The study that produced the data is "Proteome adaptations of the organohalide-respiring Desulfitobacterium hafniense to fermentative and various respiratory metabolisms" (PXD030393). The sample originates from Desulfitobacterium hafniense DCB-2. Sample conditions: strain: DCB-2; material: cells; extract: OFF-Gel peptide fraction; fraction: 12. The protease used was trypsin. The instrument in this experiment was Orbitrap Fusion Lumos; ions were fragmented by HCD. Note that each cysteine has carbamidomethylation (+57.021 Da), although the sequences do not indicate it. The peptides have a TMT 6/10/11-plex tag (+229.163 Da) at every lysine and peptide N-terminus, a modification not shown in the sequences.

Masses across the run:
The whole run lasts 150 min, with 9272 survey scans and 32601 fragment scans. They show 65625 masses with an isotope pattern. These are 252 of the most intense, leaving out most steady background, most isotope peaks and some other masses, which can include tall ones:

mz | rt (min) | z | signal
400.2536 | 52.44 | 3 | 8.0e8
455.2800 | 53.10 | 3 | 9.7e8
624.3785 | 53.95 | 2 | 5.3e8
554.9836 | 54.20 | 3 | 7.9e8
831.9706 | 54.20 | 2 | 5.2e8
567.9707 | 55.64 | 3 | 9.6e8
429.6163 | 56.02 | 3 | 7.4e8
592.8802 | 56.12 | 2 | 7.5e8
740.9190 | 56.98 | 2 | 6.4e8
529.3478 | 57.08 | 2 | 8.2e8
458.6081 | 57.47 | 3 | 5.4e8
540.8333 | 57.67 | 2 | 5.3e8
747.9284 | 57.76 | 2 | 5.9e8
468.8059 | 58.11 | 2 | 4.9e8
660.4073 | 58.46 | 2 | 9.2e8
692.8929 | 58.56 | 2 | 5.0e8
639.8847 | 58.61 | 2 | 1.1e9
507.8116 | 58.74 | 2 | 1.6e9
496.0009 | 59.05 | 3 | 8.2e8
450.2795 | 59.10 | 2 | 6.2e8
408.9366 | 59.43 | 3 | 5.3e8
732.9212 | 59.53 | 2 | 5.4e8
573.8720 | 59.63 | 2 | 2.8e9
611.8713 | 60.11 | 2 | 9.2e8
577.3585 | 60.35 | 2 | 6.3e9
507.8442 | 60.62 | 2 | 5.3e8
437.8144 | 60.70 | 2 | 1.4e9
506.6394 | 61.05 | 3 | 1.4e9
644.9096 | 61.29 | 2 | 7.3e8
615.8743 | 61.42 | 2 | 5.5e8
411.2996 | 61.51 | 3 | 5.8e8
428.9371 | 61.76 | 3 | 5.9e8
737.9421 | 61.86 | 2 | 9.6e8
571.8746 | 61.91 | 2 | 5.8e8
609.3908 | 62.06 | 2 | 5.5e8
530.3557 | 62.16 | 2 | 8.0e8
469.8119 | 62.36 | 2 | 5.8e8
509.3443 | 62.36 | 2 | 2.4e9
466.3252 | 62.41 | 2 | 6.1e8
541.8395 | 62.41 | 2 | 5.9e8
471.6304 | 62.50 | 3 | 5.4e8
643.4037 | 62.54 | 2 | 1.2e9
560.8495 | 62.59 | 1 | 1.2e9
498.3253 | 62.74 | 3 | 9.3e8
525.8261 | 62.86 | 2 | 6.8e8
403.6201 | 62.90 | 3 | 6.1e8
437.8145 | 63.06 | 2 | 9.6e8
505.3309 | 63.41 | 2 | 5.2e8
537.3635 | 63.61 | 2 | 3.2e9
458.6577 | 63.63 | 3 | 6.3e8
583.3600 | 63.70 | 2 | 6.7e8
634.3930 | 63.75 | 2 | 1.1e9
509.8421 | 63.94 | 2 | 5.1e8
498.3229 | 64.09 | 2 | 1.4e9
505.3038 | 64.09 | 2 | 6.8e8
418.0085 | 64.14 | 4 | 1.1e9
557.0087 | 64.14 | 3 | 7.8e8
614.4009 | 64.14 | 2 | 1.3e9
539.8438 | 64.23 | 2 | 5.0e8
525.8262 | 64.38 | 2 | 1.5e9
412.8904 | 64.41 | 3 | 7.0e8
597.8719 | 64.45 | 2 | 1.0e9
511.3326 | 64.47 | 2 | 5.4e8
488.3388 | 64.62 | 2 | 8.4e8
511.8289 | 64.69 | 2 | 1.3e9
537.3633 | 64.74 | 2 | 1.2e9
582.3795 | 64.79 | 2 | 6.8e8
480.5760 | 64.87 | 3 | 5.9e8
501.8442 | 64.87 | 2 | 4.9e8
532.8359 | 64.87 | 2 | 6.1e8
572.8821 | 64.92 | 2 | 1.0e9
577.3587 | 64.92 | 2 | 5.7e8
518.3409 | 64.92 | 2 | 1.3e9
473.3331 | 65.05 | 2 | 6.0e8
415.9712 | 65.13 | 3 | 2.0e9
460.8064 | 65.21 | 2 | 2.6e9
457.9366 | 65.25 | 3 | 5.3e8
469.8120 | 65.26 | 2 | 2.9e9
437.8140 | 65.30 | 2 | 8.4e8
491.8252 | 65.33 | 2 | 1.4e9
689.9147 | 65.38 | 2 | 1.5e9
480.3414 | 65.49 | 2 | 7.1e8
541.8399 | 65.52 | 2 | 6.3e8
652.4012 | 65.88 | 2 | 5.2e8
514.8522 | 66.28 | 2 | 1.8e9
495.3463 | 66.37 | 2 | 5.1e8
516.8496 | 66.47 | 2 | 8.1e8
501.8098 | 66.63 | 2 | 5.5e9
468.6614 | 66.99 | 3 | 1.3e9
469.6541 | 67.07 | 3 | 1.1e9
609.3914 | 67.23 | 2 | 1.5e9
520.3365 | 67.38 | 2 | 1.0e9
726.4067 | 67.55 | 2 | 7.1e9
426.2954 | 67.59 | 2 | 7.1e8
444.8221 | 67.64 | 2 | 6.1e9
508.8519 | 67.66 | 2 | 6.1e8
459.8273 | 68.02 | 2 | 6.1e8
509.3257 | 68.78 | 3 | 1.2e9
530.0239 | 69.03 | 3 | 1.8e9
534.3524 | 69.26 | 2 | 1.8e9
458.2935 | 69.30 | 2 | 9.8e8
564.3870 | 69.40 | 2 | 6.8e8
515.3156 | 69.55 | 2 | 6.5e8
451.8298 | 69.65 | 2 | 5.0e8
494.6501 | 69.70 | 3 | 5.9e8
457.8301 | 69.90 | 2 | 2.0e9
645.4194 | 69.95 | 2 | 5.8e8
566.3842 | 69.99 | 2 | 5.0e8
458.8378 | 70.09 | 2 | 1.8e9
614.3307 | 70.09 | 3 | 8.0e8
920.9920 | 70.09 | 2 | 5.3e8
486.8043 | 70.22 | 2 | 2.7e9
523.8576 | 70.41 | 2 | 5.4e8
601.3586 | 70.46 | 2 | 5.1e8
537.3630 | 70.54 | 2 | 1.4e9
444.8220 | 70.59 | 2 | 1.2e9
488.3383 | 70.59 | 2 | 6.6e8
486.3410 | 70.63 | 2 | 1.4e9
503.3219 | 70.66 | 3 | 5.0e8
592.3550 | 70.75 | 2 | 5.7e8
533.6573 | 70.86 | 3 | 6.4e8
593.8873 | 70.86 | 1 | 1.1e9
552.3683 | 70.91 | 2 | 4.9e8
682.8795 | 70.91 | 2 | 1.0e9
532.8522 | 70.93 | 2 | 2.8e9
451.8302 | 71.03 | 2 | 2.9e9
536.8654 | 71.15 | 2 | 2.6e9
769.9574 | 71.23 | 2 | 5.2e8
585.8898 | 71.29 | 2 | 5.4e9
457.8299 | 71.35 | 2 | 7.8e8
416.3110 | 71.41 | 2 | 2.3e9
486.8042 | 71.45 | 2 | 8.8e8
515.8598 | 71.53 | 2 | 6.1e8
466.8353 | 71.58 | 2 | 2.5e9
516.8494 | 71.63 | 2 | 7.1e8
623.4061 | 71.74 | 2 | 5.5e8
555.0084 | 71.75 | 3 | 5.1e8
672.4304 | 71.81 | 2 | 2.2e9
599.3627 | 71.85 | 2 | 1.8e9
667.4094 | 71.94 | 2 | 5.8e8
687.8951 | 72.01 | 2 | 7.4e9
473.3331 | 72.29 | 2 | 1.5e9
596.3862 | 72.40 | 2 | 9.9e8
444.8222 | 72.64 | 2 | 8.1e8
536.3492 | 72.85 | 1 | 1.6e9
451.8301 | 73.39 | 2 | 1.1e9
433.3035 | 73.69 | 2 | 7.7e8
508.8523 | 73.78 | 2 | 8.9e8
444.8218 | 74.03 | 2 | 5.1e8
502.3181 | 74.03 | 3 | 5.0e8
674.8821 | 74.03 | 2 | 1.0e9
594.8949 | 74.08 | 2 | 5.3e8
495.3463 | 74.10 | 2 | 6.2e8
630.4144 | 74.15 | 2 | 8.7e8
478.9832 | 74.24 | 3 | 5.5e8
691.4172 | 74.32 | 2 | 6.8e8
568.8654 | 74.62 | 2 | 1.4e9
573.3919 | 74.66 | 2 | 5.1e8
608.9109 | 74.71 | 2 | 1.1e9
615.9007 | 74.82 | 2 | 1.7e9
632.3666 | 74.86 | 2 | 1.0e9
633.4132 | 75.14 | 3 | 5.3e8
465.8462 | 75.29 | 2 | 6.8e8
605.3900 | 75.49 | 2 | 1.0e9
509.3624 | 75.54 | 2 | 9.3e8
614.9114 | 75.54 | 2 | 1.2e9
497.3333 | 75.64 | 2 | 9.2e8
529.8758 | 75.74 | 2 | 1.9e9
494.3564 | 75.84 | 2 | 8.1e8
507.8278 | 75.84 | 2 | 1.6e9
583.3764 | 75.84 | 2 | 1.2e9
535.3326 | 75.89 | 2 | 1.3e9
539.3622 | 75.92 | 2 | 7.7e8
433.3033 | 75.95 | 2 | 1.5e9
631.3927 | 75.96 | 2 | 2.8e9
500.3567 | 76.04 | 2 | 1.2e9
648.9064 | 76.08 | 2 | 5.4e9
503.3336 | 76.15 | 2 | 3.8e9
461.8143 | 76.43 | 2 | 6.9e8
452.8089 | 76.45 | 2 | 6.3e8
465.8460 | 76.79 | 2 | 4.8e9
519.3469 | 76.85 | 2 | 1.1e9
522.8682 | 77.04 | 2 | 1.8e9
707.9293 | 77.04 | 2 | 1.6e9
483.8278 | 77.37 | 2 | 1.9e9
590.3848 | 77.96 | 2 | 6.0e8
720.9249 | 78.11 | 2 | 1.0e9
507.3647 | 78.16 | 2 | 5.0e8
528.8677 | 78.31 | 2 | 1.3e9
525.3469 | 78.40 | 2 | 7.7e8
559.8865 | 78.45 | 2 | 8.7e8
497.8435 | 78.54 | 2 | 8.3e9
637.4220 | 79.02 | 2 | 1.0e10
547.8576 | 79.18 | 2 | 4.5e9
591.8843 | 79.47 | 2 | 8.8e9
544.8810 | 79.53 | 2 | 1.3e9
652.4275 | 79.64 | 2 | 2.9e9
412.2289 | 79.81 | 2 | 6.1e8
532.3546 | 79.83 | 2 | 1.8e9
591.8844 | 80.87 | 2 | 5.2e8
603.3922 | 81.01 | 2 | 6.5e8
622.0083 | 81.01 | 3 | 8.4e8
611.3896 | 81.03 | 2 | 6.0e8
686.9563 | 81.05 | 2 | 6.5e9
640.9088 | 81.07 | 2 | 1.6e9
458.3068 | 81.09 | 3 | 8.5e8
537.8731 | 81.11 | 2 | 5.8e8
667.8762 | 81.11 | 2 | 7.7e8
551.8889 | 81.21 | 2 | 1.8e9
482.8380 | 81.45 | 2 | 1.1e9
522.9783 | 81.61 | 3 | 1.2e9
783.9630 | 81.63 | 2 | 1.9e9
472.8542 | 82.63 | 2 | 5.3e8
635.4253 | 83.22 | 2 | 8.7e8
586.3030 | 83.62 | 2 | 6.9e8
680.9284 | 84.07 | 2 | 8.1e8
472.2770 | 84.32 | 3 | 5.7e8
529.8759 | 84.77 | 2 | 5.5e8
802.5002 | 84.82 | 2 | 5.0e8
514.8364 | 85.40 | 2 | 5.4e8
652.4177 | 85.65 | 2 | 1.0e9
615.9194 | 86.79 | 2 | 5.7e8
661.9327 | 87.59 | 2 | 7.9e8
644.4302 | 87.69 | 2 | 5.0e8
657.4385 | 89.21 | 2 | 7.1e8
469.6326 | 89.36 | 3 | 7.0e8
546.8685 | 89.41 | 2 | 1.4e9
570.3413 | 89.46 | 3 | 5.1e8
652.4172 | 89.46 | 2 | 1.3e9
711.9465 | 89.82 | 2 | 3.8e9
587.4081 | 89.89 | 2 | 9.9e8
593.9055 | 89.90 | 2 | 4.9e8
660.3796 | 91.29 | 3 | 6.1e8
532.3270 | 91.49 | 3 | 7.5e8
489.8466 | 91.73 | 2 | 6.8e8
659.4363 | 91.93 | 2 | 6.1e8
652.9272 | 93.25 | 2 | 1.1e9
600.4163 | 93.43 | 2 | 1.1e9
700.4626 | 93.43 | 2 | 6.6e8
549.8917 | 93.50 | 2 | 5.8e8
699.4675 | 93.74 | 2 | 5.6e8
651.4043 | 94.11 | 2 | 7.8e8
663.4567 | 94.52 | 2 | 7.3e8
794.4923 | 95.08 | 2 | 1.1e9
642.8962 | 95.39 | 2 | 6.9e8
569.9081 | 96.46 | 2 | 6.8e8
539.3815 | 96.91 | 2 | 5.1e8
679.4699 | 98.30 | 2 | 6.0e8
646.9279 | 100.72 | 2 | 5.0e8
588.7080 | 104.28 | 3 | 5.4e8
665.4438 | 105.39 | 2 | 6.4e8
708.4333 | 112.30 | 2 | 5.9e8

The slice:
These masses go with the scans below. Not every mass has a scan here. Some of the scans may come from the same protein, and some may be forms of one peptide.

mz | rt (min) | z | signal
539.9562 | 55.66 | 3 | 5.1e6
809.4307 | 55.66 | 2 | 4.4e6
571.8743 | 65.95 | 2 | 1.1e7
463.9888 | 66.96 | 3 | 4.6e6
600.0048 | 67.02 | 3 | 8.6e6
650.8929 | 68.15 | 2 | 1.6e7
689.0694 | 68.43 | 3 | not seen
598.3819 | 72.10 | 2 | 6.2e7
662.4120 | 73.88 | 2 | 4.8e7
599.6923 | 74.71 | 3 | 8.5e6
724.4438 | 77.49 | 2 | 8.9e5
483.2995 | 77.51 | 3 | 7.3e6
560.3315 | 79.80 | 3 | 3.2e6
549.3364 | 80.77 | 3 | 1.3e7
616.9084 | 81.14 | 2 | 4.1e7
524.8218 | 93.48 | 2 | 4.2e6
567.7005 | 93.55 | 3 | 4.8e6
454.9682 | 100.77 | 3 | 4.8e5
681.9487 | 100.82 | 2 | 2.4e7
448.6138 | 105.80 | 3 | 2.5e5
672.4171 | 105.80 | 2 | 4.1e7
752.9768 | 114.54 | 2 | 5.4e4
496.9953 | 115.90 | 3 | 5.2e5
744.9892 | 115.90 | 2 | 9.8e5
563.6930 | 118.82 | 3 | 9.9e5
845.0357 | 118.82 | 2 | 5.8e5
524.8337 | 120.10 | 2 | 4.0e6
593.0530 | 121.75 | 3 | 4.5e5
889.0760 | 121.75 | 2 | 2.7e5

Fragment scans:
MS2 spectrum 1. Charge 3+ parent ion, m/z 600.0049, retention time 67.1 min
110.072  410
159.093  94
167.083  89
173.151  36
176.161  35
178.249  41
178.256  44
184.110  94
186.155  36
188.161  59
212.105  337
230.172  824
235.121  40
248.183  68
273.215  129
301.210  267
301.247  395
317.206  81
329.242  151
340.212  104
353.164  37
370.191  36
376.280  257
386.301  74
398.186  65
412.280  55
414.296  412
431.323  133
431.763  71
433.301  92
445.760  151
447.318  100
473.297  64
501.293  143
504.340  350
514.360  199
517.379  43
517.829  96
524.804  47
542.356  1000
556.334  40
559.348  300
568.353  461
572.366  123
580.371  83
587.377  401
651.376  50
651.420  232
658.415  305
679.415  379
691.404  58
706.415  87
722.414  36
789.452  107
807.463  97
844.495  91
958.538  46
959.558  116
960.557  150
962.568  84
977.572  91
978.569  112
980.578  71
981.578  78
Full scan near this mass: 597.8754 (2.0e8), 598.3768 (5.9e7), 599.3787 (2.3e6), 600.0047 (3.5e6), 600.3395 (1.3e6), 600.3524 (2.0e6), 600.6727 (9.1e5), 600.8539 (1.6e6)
Assignment: ALQHPNWAM[Oxidation]GAK
Confidence: 0.99
Competing matches: none close
Protein: 1-deoxy-D-xylulose 5-phosphate reductoisomerase (dxr, B8FR31)
What each peak is:
110.072 immonium H
159.093 immonium W
230.172 cleaved tag
273.215 a1
301.210 b1
340.212 b4++
376.280 y1
386.301 a2
398.186 internal PNW
414.296 b2
445.760 b6++
447.318 y2
504.340 y3
514.360 a3
542.356 b3
587.377 y4-CH4SO
651.376 y4
651.420 a4
658.415 y5-CH4SO
679.415 b4
722.414 y5
844.495 y6-CH4SO
958.538 y7-CH4SO

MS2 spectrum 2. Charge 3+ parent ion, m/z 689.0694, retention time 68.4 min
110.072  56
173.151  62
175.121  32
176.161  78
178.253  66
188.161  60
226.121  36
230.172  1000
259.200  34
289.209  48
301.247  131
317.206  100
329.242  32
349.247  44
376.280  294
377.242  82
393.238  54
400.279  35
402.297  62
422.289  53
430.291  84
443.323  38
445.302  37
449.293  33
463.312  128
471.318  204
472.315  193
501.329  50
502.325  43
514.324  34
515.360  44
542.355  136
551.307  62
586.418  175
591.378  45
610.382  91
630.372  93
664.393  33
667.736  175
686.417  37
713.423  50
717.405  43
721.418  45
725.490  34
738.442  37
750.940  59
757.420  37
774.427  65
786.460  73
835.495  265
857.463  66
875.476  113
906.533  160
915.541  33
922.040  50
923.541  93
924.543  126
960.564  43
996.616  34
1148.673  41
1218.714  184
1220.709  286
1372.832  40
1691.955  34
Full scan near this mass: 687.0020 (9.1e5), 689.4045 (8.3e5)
Assignment: SIAESGTIM[Oxidation]STRPIK
Confidence: 0.99
Competing matches: none close
Protein: LPXTG-motif cell wall anchor domain protein (Dhaf_4303, B8FUN8)
What each peak is:
230.172 cleaved tag
289.209 a1
317.206 b1
376.280 y1
402.297 a2
422.289 y5++
430.291 b2
501.329 b3
586.418 y3
630.372 b4
667.736 precursor-CH4SO+++
717.405 b5
725.490 y4-NH3
774.427 b6
857.463 b7-H2O
875.476 b7

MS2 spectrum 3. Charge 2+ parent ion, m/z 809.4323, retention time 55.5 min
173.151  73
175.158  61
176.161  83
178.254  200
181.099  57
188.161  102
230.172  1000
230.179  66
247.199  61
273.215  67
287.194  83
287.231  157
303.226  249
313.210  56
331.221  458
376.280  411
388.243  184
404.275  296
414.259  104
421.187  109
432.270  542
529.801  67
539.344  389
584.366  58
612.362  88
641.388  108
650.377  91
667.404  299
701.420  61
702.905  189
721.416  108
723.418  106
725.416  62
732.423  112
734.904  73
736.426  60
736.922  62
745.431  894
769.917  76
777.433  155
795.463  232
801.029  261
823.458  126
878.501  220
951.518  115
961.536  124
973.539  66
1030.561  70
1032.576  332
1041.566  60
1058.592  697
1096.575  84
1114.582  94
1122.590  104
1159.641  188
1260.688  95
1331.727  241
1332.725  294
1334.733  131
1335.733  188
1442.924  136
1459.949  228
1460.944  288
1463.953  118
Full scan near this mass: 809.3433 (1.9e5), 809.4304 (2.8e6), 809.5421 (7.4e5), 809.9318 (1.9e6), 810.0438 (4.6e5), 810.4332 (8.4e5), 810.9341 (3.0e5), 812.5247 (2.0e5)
Assignment: TTPM[Oxidation]M[Oxidation]QQYK
Confidence: 0.99
Competing matches: none close
Protein: DNA mismatch repair protein MutS (mutS, B8FWE9)
What each peak is:
230.172 cleaved tag
303.226 a1
331.221 b1
376.280 y1
404.275 a2
414.259 b2-H2O
432.270 b2
539.344 y2
612.362 b4-CH4SO
650.377 y3-NH3
667.404 y3
777.433 precursor-CH4SO++
795.463 y4
878.501 y5-CH4SO
1122.590 y7-CH4SO

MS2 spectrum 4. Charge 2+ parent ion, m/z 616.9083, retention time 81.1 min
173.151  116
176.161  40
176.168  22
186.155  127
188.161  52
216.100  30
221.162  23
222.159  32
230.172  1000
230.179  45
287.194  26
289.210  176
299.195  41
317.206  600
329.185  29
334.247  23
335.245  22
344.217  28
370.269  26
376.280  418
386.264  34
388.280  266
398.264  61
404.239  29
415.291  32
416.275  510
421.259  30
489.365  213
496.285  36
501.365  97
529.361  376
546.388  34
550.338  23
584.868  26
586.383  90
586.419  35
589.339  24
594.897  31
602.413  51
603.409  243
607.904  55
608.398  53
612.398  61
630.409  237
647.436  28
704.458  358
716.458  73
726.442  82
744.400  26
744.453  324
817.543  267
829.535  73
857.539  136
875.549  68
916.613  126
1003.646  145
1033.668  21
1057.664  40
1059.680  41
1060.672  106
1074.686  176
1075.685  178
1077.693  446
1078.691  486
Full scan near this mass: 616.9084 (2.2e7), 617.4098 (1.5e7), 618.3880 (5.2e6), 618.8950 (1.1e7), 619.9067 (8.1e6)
Assignment: SVLTNLK
Confidence: 0.99
Competing matches: none close
Protein: LPXTG-motif cell wall anchor domain protein (Dhaf_4303, B8FUN8)
What each peak is:
216.100 internal TN
230.172 cleaved tag
289.210 a1
317.206 b1
329.185 internal LTN
344.217 y4-NH3++
376.280 y1
388.280 a2
398.264 b2-H2O
416.275 b2
489.365 y2
501.365 a3
529.361 b3
586.383 y3-NH3
602.413 a4
603.409 y3
607.904 precursor-H2O++
608.398 precursor-NH3++
612.398 b4-H2O
630.409 b4
704.458 y4
716.458 a5
726.442 b5-H2O
744.453 b5
817.543 y5
857.539 b6
916.613 y6

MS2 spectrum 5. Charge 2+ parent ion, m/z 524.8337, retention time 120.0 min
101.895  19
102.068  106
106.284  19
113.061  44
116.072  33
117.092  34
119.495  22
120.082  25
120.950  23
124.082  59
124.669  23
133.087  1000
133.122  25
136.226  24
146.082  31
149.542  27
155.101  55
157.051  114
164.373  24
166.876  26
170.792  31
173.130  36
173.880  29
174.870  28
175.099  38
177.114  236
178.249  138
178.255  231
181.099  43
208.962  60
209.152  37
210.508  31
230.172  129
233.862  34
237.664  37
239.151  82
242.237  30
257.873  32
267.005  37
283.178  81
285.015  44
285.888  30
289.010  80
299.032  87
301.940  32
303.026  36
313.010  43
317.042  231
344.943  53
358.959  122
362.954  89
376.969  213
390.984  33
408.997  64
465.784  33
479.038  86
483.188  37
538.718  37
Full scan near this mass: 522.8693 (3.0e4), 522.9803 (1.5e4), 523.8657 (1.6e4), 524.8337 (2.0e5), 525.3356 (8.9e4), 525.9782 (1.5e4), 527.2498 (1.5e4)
Assignment: unidentified

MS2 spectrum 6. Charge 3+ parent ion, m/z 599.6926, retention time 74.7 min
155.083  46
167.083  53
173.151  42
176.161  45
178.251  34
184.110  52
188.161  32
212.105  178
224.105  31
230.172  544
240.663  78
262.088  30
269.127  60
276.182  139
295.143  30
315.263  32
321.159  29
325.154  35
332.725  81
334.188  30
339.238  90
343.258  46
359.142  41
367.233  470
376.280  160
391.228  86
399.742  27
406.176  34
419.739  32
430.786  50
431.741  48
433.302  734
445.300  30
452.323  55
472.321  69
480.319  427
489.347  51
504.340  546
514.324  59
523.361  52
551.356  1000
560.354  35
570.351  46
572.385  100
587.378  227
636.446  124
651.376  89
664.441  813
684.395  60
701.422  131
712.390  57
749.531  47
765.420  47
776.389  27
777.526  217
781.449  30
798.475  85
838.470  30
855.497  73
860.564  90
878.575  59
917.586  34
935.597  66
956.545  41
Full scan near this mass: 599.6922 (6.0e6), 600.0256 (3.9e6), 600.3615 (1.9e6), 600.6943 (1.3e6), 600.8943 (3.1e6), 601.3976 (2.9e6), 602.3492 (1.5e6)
Assignment: HLALITGPNM[Oxidation]AGK
Confidence: 0.99
Competing matches: none close
Protein: DNA mismatch repair protein MutS (mutS, B8FWE9)
What each peak is:
155.083 internal GP
184.110 internal PN-CO
212.105 internal PN
230.172 cleaved tag
240.663 b2++
262.088 internal NM[Oxidation]
269.127 internal GPN
276.182 b3++
332.725 b4++
339.238 a1
359.142 internal PNM[Oxidation]
367.233 b1
376.280 y1
399.742 y6-CH4SO++
430.786 b6-H2O++
431.741 y6++
433.302 y2
452.323 a2
480.319 b2
504.340 y3
523.361 a3
551.356 b3
587.378 y4-CH4SO
636.446 a4
651.376 y4
664.441 b4
701.422 y5-CH4SO
749.531 a5
765.420 y5
777.526 b5
798.475 y6-CH4SO
855.497 y7-CH4SO
860.564 b6-H2O
878.575 b6
917.586 b7-H2O
935.597 b7
956.545 y8-CH4SO

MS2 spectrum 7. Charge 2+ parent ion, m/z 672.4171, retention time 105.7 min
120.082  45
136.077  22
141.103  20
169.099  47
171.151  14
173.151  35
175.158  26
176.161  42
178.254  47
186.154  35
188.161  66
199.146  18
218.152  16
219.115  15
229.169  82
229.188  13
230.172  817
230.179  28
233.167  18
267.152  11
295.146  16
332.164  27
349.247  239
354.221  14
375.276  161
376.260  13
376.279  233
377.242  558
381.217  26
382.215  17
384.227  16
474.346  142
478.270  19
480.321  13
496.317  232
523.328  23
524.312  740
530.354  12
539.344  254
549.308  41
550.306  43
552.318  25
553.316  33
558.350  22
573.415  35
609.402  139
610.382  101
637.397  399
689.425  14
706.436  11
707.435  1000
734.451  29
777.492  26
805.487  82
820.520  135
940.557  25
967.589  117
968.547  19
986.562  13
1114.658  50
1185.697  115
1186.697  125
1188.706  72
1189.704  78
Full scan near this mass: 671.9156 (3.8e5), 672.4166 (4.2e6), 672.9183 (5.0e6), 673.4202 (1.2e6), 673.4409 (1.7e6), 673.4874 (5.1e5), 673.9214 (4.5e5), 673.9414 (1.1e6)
Assignment: FFLPAYK
Confidence: 0.99
Competing matches: none close
Protein: Uroporphyrinogen-III decarboxylase-like protein (Dhaf_2125, B8FS23)
What each peak is:
120.082 immonium F
136.077 immonium Y
141.103 internal PA-CO
169.099 internal PA
230.172 cleaved tag
332.164 internal PAY
349.247 a1
354.221 y4++
376.279 y1
377.242 b1
496.317 a2
524.312 b2
539.344 y2
609.402 a3
610.382 y3
637.397 b3
689.425 y4-H2O
707.435 y4
734.451 b4
777.492 a5
805.487 b5
820.520 y5
940.557 a6
967.589 y6
968.547 b6

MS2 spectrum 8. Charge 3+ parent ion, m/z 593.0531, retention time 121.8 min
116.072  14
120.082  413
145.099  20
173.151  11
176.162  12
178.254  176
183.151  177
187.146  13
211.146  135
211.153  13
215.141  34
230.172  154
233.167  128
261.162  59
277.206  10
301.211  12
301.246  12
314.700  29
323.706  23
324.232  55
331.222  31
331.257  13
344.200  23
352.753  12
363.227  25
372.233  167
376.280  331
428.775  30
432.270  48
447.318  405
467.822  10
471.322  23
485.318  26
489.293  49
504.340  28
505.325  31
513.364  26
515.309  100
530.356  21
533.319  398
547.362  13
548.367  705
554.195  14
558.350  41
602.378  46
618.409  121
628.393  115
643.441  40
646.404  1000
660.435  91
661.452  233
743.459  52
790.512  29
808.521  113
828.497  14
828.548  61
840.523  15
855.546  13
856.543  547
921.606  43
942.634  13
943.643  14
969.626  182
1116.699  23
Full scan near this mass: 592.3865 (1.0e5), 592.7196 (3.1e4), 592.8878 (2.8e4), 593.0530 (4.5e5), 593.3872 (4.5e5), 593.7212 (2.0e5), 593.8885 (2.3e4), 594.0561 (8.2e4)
Assignment: TTTIPILFLTAK
Confidence: 0.99
Competing matches: none close
Protein: Stage 0 sporulation protein A homolog (Dhaf_0041, B8FY05)
What each peak is:
120.082 immonium F
183.151 internal IP-CO
187.146 internal TI-CO
211.146 internal IP
215.141 internal TI
230.172 cleaved tag
233.167 internal LF-CO
261.162 internal LF
324.232 internal IPI
331.222 b1
376.280 y1
432.270 b2
447.318 y2
505.325 a3
515.309 b3-H2O
530.356 y3-H2O
533.319 b3
548.367 y3
618.409 a4
628.393 b4-H2O
643.441 y4-H2O
646.404 b4
661.452 y4
743.459 b5
790.512 y5-H2O
808.521 y5
828.548 a6
856.543 b6
921.606 y6
969.626 b7
1116.699 b8

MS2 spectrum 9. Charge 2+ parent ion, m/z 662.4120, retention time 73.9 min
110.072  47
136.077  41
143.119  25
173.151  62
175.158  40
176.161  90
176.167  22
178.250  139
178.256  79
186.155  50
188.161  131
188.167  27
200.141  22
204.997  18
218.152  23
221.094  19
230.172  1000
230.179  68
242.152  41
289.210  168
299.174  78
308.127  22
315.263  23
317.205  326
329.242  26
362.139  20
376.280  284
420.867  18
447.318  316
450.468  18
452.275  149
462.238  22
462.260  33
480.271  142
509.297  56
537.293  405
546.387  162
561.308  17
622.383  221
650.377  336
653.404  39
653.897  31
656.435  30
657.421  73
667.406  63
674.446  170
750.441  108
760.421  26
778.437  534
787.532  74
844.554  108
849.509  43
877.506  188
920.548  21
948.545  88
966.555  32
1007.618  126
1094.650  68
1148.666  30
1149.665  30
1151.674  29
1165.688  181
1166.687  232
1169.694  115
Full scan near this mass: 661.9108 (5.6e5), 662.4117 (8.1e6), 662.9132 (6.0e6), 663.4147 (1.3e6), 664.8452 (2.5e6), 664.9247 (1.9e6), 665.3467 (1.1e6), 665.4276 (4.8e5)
Assignment: SYGIQVAK
Confidence: 0.99
Competing matches: none close
Protein: DNA mismatch repair protein MutS (mutS, B8FWE9)
What each peak is:
136.077 immonium Y
221.094 internal YG
230.172 cleaved tag
242.152 internal IQ
289.210 a1
299.174 internal GIQ
317.205 b1
376.280 y1
447.318 y2
452.275 a2
462.238 internal YGIQ
462.260 b2-H2O
480.271 b2
509.297 a3
537.293 b3
546.387 y3
622.383 a4
650.377 b4
653.404 precursor-H2O++
653.897 precursor-NH3++
656.435 y4-H2O
657.421 y4-NH3
674.446 y4
750.441 a5
760.421 b5-H2O
778.437 b5
787.532 y5
844.554 y6
849.509 a6
877.506 b6
920.548 a7
948.545 b7
1007.618 y7

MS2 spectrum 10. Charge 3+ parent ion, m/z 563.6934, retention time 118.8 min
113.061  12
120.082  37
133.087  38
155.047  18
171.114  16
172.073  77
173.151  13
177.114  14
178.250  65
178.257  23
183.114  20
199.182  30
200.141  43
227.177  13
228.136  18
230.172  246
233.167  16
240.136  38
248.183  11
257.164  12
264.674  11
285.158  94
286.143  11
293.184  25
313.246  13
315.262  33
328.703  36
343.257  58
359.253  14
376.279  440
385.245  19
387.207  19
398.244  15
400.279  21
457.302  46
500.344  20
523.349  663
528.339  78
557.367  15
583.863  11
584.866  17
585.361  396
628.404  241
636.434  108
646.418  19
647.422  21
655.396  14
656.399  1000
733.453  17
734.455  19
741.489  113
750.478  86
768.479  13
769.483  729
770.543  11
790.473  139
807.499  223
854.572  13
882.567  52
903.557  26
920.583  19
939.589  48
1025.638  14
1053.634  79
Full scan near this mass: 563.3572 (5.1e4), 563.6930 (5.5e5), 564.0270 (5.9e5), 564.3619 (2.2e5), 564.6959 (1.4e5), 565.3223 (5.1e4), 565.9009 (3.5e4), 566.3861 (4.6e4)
Assignment: IGGAGALIGNLFK
Confidence: 0.99
Competing matches: none close
Protein: DegV family protein (Dhaf_2385, B8FTI0)
What each peak is:
120.082 immonium F
171.114 internal IG
172.073 internal GN
199.182 internal LI-CO
200.141 internal NL-CO
227.177 internal LI
228.136 internal NL
230.172 cleaved tag
285.158 internal IGN
315.262 a1
343.257 b1
359.253 y1-NH3
376.279 y1
398.244 internal LIGN
400.279 b2
457.302 b3
500.344 a4
523.349 y2
528.339 b4
557.367 a5
585.361 b5
628.404 a6
636.434 y3
656.399 b6
733.453 y4-NH3
741.489 a7
750.478 y4
769.483 b7
790.473 y5-NH3
807.499 y5
854.572 a8
882.567 b8
903.557 y6-NH3
920.583 y6
939.589 b9
1025.638 a10
1053.634 b10

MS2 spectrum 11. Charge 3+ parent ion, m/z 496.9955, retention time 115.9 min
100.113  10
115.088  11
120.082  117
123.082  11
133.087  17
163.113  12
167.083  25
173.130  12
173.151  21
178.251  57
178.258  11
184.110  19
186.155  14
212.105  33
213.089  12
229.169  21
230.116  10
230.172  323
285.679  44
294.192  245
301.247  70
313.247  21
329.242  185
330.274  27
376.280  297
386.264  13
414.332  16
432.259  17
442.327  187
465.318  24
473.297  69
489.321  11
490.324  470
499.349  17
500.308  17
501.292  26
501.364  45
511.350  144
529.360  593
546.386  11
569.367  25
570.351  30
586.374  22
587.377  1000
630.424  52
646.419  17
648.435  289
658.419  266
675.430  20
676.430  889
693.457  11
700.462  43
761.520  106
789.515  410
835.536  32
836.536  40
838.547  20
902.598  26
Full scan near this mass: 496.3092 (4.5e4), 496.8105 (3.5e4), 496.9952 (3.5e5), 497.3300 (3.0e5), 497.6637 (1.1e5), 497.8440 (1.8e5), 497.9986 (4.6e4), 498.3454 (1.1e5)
Assignment: VLSFIIPNK
Confidence: 0.99
Competing matches: none close
Protein: LPXTG-motif cell wall anchor domain protein (Dhaf_4303, B8FUN8)
What each peak is:
120.082 immonium F
184.110 internal PN-CO
212.105 internal PN
230.172 cleaved tag
285.679 y3-NH3++
294.192 y3++
301.247 a1
329.242 b1
376.280 y1
414.332 a2
442.327 b2
473.297 y2-NH3
490.324 y2
501.364 a3
511.350 b3-H2O
529.360 b3
569.367 y3-H2O
570.351 y3-NH3
587.377 y3
648.435 a4
658.419 b4-H2O
676.430 b4
700.462 y4
761.520 a5
789.515 b5
902.598 b6

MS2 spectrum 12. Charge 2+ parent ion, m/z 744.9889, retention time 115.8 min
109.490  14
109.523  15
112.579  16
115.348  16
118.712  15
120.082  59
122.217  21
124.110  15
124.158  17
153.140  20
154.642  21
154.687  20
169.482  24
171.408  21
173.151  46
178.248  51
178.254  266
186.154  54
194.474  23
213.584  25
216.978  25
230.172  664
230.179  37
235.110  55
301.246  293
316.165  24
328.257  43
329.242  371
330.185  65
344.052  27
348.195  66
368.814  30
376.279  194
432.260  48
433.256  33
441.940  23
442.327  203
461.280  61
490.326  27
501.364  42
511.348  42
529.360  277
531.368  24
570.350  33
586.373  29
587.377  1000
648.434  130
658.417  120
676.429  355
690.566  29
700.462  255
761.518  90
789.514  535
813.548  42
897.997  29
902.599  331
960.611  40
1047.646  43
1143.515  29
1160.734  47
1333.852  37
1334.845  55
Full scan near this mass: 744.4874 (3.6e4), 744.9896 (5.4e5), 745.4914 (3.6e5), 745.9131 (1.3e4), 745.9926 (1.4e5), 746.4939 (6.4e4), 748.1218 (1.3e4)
The same neutral mass as scan 11, in a different charge state and at about the same time. Shared peaks include that scan's b3, b4, b5, b6, y1, y2, y3 and y4.
Assignment: VLSFIIPNK
Confidence: 0.99
Competing matches: none close
Protein: LPXTG-motif cell wall anchor domain protein (Dhaf_4303, B8FUN8)
What each peak is:
120.082 immonium F
230.172 cleaved tag
235.110 internal SF
301.246 a1
329.242 b1
330.185 internal LSF-H2O
348.195 internal LSF
376.279 y1
442.327 b2
461.280 internal LSFI
490.326 y2
501.364 a3
511.348 b3-H2O
529.360 b3
570.350 y3-NH3
587.377 y3
648.434 a4
658.417 b4-H2O
676.429 b4
700.462 y4
761.518 a5
789.514 b5
813.548 y5
902.599 b6
960.611 y6
1047.646 y7
1160.734 y8

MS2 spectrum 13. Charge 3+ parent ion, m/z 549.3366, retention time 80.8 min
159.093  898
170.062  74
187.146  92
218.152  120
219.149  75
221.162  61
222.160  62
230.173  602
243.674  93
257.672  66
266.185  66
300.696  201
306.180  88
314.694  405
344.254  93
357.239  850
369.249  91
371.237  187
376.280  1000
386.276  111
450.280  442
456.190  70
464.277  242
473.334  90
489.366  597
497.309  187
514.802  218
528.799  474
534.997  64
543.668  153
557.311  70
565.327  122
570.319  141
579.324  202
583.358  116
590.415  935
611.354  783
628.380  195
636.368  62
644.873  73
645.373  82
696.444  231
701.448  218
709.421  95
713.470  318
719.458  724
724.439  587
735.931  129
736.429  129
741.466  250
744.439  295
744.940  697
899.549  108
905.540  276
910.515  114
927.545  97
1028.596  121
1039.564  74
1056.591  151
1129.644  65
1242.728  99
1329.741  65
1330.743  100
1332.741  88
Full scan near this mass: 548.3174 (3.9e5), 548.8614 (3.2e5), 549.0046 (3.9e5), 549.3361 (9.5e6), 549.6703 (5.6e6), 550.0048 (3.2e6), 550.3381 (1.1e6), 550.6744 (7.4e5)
Assignment: RQNLWETLK
Confidence: 0.99
Competing matches: none close
Protein: Uroporphyrinogen-III decarboxylase-like protein (Dhaf_2125, B8FS23)
What each peak is:
159.093 immonium W
230.173 cleaved tag
257.672 b2++
306.180 b3-NH3++
314.694 b3++
371.237 b4++
376.280 y1
386.276 b1
464.277 b5++
489.366 y2
497.309 b2-NH3
528.799 b6++
543.668 precursor-NH3+++
570.319 b7-H2O++
579.324 b7++
590.415 y3
611.354 b3-NH3
628.380 b3
701.448 y4-H2O
713.470 a4
719.458 y4
724.439 b4-NH3
741.466 b4
899.549 a5
905.540 y5
910.515 b5-NH3
927.545 b5
1028.596 a6
1039.564 b6-NH3
1056.591 b6
1242.728 y8-H2O

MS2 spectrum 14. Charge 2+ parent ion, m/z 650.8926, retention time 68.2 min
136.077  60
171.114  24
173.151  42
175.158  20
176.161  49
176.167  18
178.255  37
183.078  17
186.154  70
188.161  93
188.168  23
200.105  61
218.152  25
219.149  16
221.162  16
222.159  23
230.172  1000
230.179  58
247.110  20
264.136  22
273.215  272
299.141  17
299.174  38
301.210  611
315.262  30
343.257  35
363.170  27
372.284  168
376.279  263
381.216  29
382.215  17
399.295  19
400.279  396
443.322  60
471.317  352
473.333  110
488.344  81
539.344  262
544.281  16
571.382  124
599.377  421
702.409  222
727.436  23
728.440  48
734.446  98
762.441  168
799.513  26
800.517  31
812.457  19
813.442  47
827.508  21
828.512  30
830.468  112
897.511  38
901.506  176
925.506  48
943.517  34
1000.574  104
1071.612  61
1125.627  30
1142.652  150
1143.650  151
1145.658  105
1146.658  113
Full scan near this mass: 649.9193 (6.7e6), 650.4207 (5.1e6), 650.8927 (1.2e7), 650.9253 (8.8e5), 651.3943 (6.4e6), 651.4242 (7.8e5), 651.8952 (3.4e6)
Assignment: AVAQYYK
Confidence: 0.99
Competing matches: none close
Protein: 7-cyano-7-deazaguanine synthase (queC, B8G1I4) (or a close relative)
What each peak is:
136.077 immonium Y
171.114 internal VA
200.105 internal AQ
230.172 cleaved tag
273.215 a1
299.174 internal VAQ
301.210 b1
363.170 internal AQY
372.284 a2
376.279 y1
400.279 b2
443.322 a3
471.317 b3
539.344 y2
571.382 a4
599.377 b4
702.409 y3
734.446 a5
762.441 b5
812.457 y4-H2O
813.442 y4-NH3
830.468 y4
897.511 a6
901.506 y5
925.506 b6
1000.574 y6

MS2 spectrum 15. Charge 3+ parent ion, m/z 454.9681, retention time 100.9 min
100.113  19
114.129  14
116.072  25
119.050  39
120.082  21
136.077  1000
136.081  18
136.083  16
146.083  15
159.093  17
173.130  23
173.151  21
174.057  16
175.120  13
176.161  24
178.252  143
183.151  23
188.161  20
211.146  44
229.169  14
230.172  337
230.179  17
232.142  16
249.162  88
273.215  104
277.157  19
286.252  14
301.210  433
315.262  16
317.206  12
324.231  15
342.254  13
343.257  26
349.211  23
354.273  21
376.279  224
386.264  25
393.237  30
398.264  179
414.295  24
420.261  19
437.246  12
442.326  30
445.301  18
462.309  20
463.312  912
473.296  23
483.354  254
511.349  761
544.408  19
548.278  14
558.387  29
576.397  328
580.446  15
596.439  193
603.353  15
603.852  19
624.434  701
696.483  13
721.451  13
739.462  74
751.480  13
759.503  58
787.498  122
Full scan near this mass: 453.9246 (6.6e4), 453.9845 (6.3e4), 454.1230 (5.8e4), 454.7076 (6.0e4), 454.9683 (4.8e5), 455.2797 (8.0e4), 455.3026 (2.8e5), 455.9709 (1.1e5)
Assignment: APLLYLSK
Confidence: 0.99
Competing matches: none close
Protein: 7-cyano-7-deazaguanine synthase (queC, B8G1I4) (or a close relative)
What each peak is:
136.077 immonium Y
183.151 internal PL-CO
211.146 internal PL
230.172 cleaved tag
249.162 internal LY-CO
273.215 a1
277.157 internal LY
301.210 b1
324.231 internal PLL
376.279 y1
398.264 b2
445.301 y2-H2O
463.312 y2
483.354 a3
511.349 b3
558.387 y3-H2O
576.397 y3
596.439 a4
624.434 b4
721.451 y4-H2O
739.462 y4
759.503 a5
787.498 b5

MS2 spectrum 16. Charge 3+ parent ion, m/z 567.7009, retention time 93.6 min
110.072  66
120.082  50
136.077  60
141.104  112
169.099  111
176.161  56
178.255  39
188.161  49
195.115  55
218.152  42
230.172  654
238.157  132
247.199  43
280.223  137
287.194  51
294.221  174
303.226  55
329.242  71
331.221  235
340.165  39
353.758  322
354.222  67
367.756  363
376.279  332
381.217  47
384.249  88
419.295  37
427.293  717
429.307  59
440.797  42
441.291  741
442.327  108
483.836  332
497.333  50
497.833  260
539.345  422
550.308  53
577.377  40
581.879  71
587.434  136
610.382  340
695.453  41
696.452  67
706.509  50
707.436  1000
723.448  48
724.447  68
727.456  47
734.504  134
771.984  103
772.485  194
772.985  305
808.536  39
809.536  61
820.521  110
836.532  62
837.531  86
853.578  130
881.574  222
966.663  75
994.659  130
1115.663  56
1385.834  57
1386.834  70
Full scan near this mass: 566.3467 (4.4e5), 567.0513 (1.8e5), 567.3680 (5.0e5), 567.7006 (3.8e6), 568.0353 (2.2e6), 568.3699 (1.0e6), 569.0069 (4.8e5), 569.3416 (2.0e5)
Compared with scan 7, this peptide measures about 357.26 Da heavier. The peaks in common include scan 7's y1, y2, y3, y4, y4++ and y5. Moved by the same mass: that scan's b1 to 734.504 (b2 here), b2 to 881.574 (b3 here), b3 to 994.659 (b4 here).
Assignment: KFFLPAYK
Confidence: 0.99
Competing matches: none close
Protein: Uroporphyrinogen-III decarboxylase-like protein (Dhaf_2125, B8FS23)
What each peak is:
120.082 immonium F
136.077 immonium Y
141.104 internal PA-CO
169.099 internal PA
230.172 cleaved tag
294.221 b1++
354.222 y4++
367.756 b2++
376.279 y1
441.291 b3++
497.833 b4++
539.345 y2
581.879 b6++
587.434 b1
610.382 y3
706.509 a2
707.436 y4
734.504 b2
820.521 y5
853.578 a3
881.574 b3
966.663 a4
994.659 b4

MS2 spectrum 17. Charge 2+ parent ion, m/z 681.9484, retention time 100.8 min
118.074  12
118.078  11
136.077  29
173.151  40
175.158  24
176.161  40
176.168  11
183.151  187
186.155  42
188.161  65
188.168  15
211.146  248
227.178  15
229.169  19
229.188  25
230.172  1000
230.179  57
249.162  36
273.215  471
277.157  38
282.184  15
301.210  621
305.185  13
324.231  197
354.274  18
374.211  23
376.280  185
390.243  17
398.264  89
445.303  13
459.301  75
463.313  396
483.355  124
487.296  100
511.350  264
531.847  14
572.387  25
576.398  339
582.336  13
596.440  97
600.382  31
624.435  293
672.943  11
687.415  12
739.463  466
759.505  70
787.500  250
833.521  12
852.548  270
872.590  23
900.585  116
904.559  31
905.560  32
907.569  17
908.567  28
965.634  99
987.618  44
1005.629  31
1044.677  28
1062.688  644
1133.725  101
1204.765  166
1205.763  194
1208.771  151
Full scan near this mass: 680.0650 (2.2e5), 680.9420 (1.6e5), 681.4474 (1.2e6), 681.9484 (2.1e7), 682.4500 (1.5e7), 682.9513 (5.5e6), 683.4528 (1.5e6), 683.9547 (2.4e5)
Same neutral mass as scan 15, at another charge and at about the same time. Shared peaks include scan 15's b2, b3, b4, b5, y1, y2, y3 and y4.
Assignment: APLLYLSK
Confidence: 0.99
Competing matches: none close
Protein: 7-cyano-7-deazaguanine synthase (queC, B8G1I4) (or a close relative)
What each peak is:
136.077 immonium Y
183.151 internal PL-CO
211.146 internal PL
227.178 internal LL
230.172 cleaved tag
249.162 internal LY-CO
273.215 a1
277.157 internal LY
301.210 b1
324.231 internal PLL
376.280 y1
390.243 internal LLY
398.264 b2
445.303 y2-H2O
463.313 y2
483.355 a3
487.296 internal PLLY
511.350 b3
531.847 y7++
576.398 y3
596.440 a4
600.382 internal PLLYL
624.435 b4
672.943 precursor-H2O++
687.415 internal PLLYLS
739.463 y4
759.505 a5
787.500 b5
852.548 y5
872.590 a6
900.585 b6
965.634 y6
987.618 b7
1044.677 y7-H2O
1062.688 y7

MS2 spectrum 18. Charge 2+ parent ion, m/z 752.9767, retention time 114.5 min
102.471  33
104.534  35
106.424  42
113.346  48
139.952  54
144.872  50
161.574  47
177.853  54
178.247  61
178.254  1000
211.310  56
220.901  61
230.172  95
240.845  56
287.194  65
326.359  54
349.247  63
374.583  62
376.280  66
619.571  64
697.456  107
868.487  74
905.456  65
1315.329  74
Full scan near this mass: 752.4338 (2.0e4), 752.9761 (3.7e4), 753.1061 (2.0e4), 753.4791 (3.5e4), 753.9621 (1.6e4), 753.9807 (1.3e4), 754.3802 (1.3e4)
Assignment: unidentified

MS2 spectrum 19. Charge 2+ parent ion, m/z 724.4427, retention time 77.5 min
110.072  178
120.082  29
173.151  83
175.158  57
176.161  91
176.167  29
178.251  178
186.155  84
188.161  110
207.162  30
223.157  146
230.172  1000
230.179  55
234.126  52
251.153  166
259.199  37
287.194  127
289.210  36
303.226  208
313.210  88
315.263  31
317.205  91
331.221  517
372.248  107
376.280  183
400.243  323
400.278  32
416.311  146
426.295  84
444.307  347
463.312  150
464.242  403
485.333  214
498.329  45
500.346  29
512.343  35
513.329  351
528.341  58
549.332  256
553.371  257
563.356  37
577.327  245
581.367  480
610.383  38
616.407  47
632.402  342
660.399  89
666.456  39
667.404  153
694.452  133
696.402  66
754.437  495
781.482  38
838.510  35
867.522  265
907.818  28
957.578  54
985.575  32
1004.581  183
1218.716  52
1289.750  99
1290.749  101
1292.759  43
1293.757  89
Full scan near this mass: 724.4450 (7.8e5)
Assignment: TLHISGFSK
Confidence: 0.99
Competing matches: none close
Protein: Aminotransferase (Dhaf_2403, B8FTJ7)
What each peak is:
110.072 immonium H
120.082 immonium F
223.157 internal LH-CO
230.172 cleaved tag
251.153 internal LH
303.226 a1
331.221 b1
376.280 y1
416.311 a2
426.295 b2-H2O
444.307 b2
463.312 y2
553.371 a3
563.356 b3-H2O
581.367 b3
610.383 y3
666.456 a4
667.404 y4
694.452 b4
754.437 y5
781.482 b5
838.510 b6
867.522 y6
957.578 a7
985.575 b7
1004.581 y7

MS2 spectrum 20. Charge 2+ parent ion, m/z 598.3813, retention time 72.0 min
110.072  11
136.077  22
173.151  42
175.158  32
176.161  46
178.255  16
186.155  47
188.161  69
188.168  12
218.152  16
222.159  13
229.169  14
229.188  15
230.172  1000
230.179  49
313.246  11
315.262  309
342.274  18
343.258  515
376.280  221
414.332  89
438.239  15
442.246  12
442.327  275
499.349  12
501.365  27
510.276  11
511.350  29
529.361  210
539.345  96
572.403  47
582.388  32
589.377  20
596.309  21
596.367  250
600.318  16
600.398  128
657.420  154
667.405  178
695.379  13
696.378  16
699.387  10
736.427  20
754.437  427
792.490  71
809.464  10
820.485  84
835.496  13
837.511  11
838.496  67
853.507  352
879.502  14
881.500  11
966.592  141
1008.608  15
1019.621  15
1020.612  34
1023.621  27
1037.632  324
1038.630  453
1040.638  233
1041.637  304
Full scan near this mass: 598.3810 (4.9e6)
Assignment: LVSAGYK
Confidence: 0.99
Competing matches: none close
Protein: DNA mismatch repair protein MutS (mutS, B8FWE9)
What each peak is:
136.077 immonium Y
230.172 cleaved tag
315.262 a1
343.258 b1
376.280 y1
414.332 a2
442.327 b2
501.365 a3
511.350 b3-H2O
529.361 b3
539.345 y2
572.403 a4
582.388 b4-H2O
589.377 precursor-H2O++
596.367 y3
600.398 b4
657.420 b5
667.405 y4
736.427 y5-H2O
754.437 y5
792.490 a6
820.485 b6
835.496 y6-H2O
853.507 y6

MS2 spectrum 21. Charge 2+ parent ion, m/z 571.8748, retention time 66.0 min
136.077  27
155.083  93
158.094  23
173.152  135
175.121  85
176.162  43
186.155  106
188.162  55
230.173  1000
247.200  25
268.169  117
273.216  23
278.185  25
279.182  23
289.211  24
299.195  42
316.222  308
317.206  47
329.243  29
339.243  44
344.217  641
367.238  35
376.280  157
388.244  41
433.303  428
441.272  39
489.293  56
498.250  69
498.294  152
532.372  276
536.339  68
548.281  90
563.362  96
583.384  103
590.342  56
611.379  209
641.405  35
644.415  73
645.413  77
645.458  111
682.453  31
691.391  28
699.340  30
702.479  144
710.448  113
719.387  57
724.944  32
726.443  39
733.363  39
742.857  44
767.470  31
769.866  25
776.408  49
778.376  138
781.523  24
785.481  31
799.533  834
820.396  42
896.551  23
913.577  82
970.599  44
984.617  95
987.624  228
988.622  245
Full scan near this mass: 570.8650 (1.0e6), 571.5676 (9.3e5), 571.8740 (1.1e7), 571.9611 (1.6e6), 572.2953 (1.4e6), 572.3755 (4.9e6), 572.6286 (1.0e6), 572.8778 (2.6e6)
Assignment: NPGLVGK
Confidence: 0.99
Competing matches: none close
Protein: LPXTG-motif cell wall anchor domain protein (Dhaf_4303, B8FUN8)
What each peak is:
155.083 internal PG
230.173 cleaved tag
268.169 internal PGL
316.222 a1
344.217 b1
367.238 internal PGLV
376.280 y1
433.303 y2
441.272 b2
498.294 b3
532.372 y3
563.362 precursor-NH3++
583.384 a4
611.379 b4
645.458 y4
682.453 a5
702.479 y5
710.448 b5
767.470 b6
799.533 y6

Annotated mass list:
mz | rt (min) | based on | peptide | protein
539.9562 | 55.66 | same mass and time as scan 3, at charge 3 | TTPM[Oxidation]M[Oxidation]QQYK | mutS
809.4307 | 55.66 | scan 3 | TTPM[Oxidation]M[Oxidation]QQYK | mutS
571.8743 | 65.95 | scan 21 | NPGLVGK | LPXTG-motif cell wall anchor domain protein (B8FUN8)
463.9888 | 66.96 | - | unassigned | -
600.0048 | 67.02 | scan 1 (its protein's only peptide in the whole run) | ALQHPNWAM[Oxidation]GAK | dxr (rests on one peptide)
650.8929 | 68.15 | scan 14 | AVAQYYK | queC (or a close relative)
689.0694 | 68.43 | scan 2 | SIAESGTIM[Oxidation]STRPIK | LPXTG-motif cell wall anchor domain protein (B8FUN8)
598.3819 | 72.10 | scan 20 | LVSAGYK | mutS
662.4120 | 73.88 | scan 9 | SYGIQVAK | mutS
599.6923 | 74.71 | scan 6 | HLALITGPNM[Oxidation]AGK | mutS
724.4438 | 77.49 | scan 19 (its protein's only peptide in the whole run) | TLHISGFSK | Aminotransferase (B8FTJ7) (rests on one peptide)
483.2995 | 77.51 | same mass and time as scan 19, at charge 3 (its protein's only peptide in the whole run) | TLHISGFSK | Aminotransferase (B8FTJ7) (rests on one peptide)
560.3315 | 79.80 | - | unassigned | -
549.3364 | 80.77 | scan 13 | RQNLWETLK | Uroporphyrinogen-III decarboxylase-like protein (B8FS23)
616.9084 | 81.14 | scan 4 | SVLTNLK | LPXTG-motif cell wall anchor domain protein (B8FUN8)
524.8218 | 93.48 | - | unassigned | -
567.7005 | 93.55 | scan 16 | KFFLPAYK | Uroporphyrinogen-III decarboxylase-like protein (B8FS23)
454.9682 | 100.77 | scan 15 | APLLYLSK | queC (or a close relative)
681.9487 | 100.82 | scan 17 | APLLYLSK | queC (or a close relative)
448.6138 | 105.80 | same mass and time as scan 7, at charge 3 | FFLPAYK | Uroporphyrinogen-III decarboxylase-like protein (B8FS23)
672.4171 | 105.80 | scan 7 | FFLPAYK | Uroporphyrinogen-III decarboxylase-like protein (B8FS23)
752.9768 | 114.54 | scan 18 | unassigned | -
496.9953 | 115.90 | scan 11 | VLSFIIPNK | LPXTG-motif cell wall anchor domain protein (B8FUN8)
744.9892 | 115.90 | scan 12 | VLSFIIPNK | LPXTG-motif cell wall anchor domain protein (B8FUN8)
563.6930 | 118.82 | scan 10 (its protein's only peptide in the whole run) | IGGAGALIGNLFK | DegV family protein (B8FTI0) (rests on one peptide)
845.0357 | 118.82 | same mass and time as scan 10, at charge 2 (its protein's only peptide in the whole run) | IGGAGALIGNLFK | DegV family protein (B8FTI0) (rests on one peptide)
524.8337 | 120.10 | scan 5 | unassigned | -
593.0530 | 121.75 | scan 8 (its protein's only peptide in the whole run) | TTTIPILFLTAK | Stage 0 sporulation protein A homolog (B8FY05) (rests on one peptide)
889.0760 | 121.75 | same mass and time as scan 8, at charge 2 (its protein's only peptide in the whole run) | TTTIPILFLTAK | Stage 0 sporulation protein A homolog (B8FY05) (rests on one peptide)

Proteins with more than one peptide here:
- Scans 2, 4, 11, 12 and 21: 4 peptides of LPXTG-motif cell wall anchor domain protein (Dhaf_4303, B8FUN8). These scans cover residues 232-238, 255-261, 270-284 and 1103-1111 of its 2122 residues.
- Scans 3, 6, 9 and 20: 4 peptides of DNA mismatch repair protein MutS (mutS, B8FWE9). These scans cover residues 2-10, 75-81, 595-607 and 758-765 of its 850 residues.
- Scans 7, 13 and 16: 3 peptides of Uroporphyrinogen-III decarboxylase-like protein (Dhaf_2125, B8FS23). These scans cover residues 5-13 and 194-201 of its 327 residues.
- Scans 14, 15 and 17: 2 peptides of 7-cyano-7-deazaguanine synthase (queC, B8G1I4). These scans cover residues 48-54 and 159-166 of its 233 residues. Each could also come from a close relative.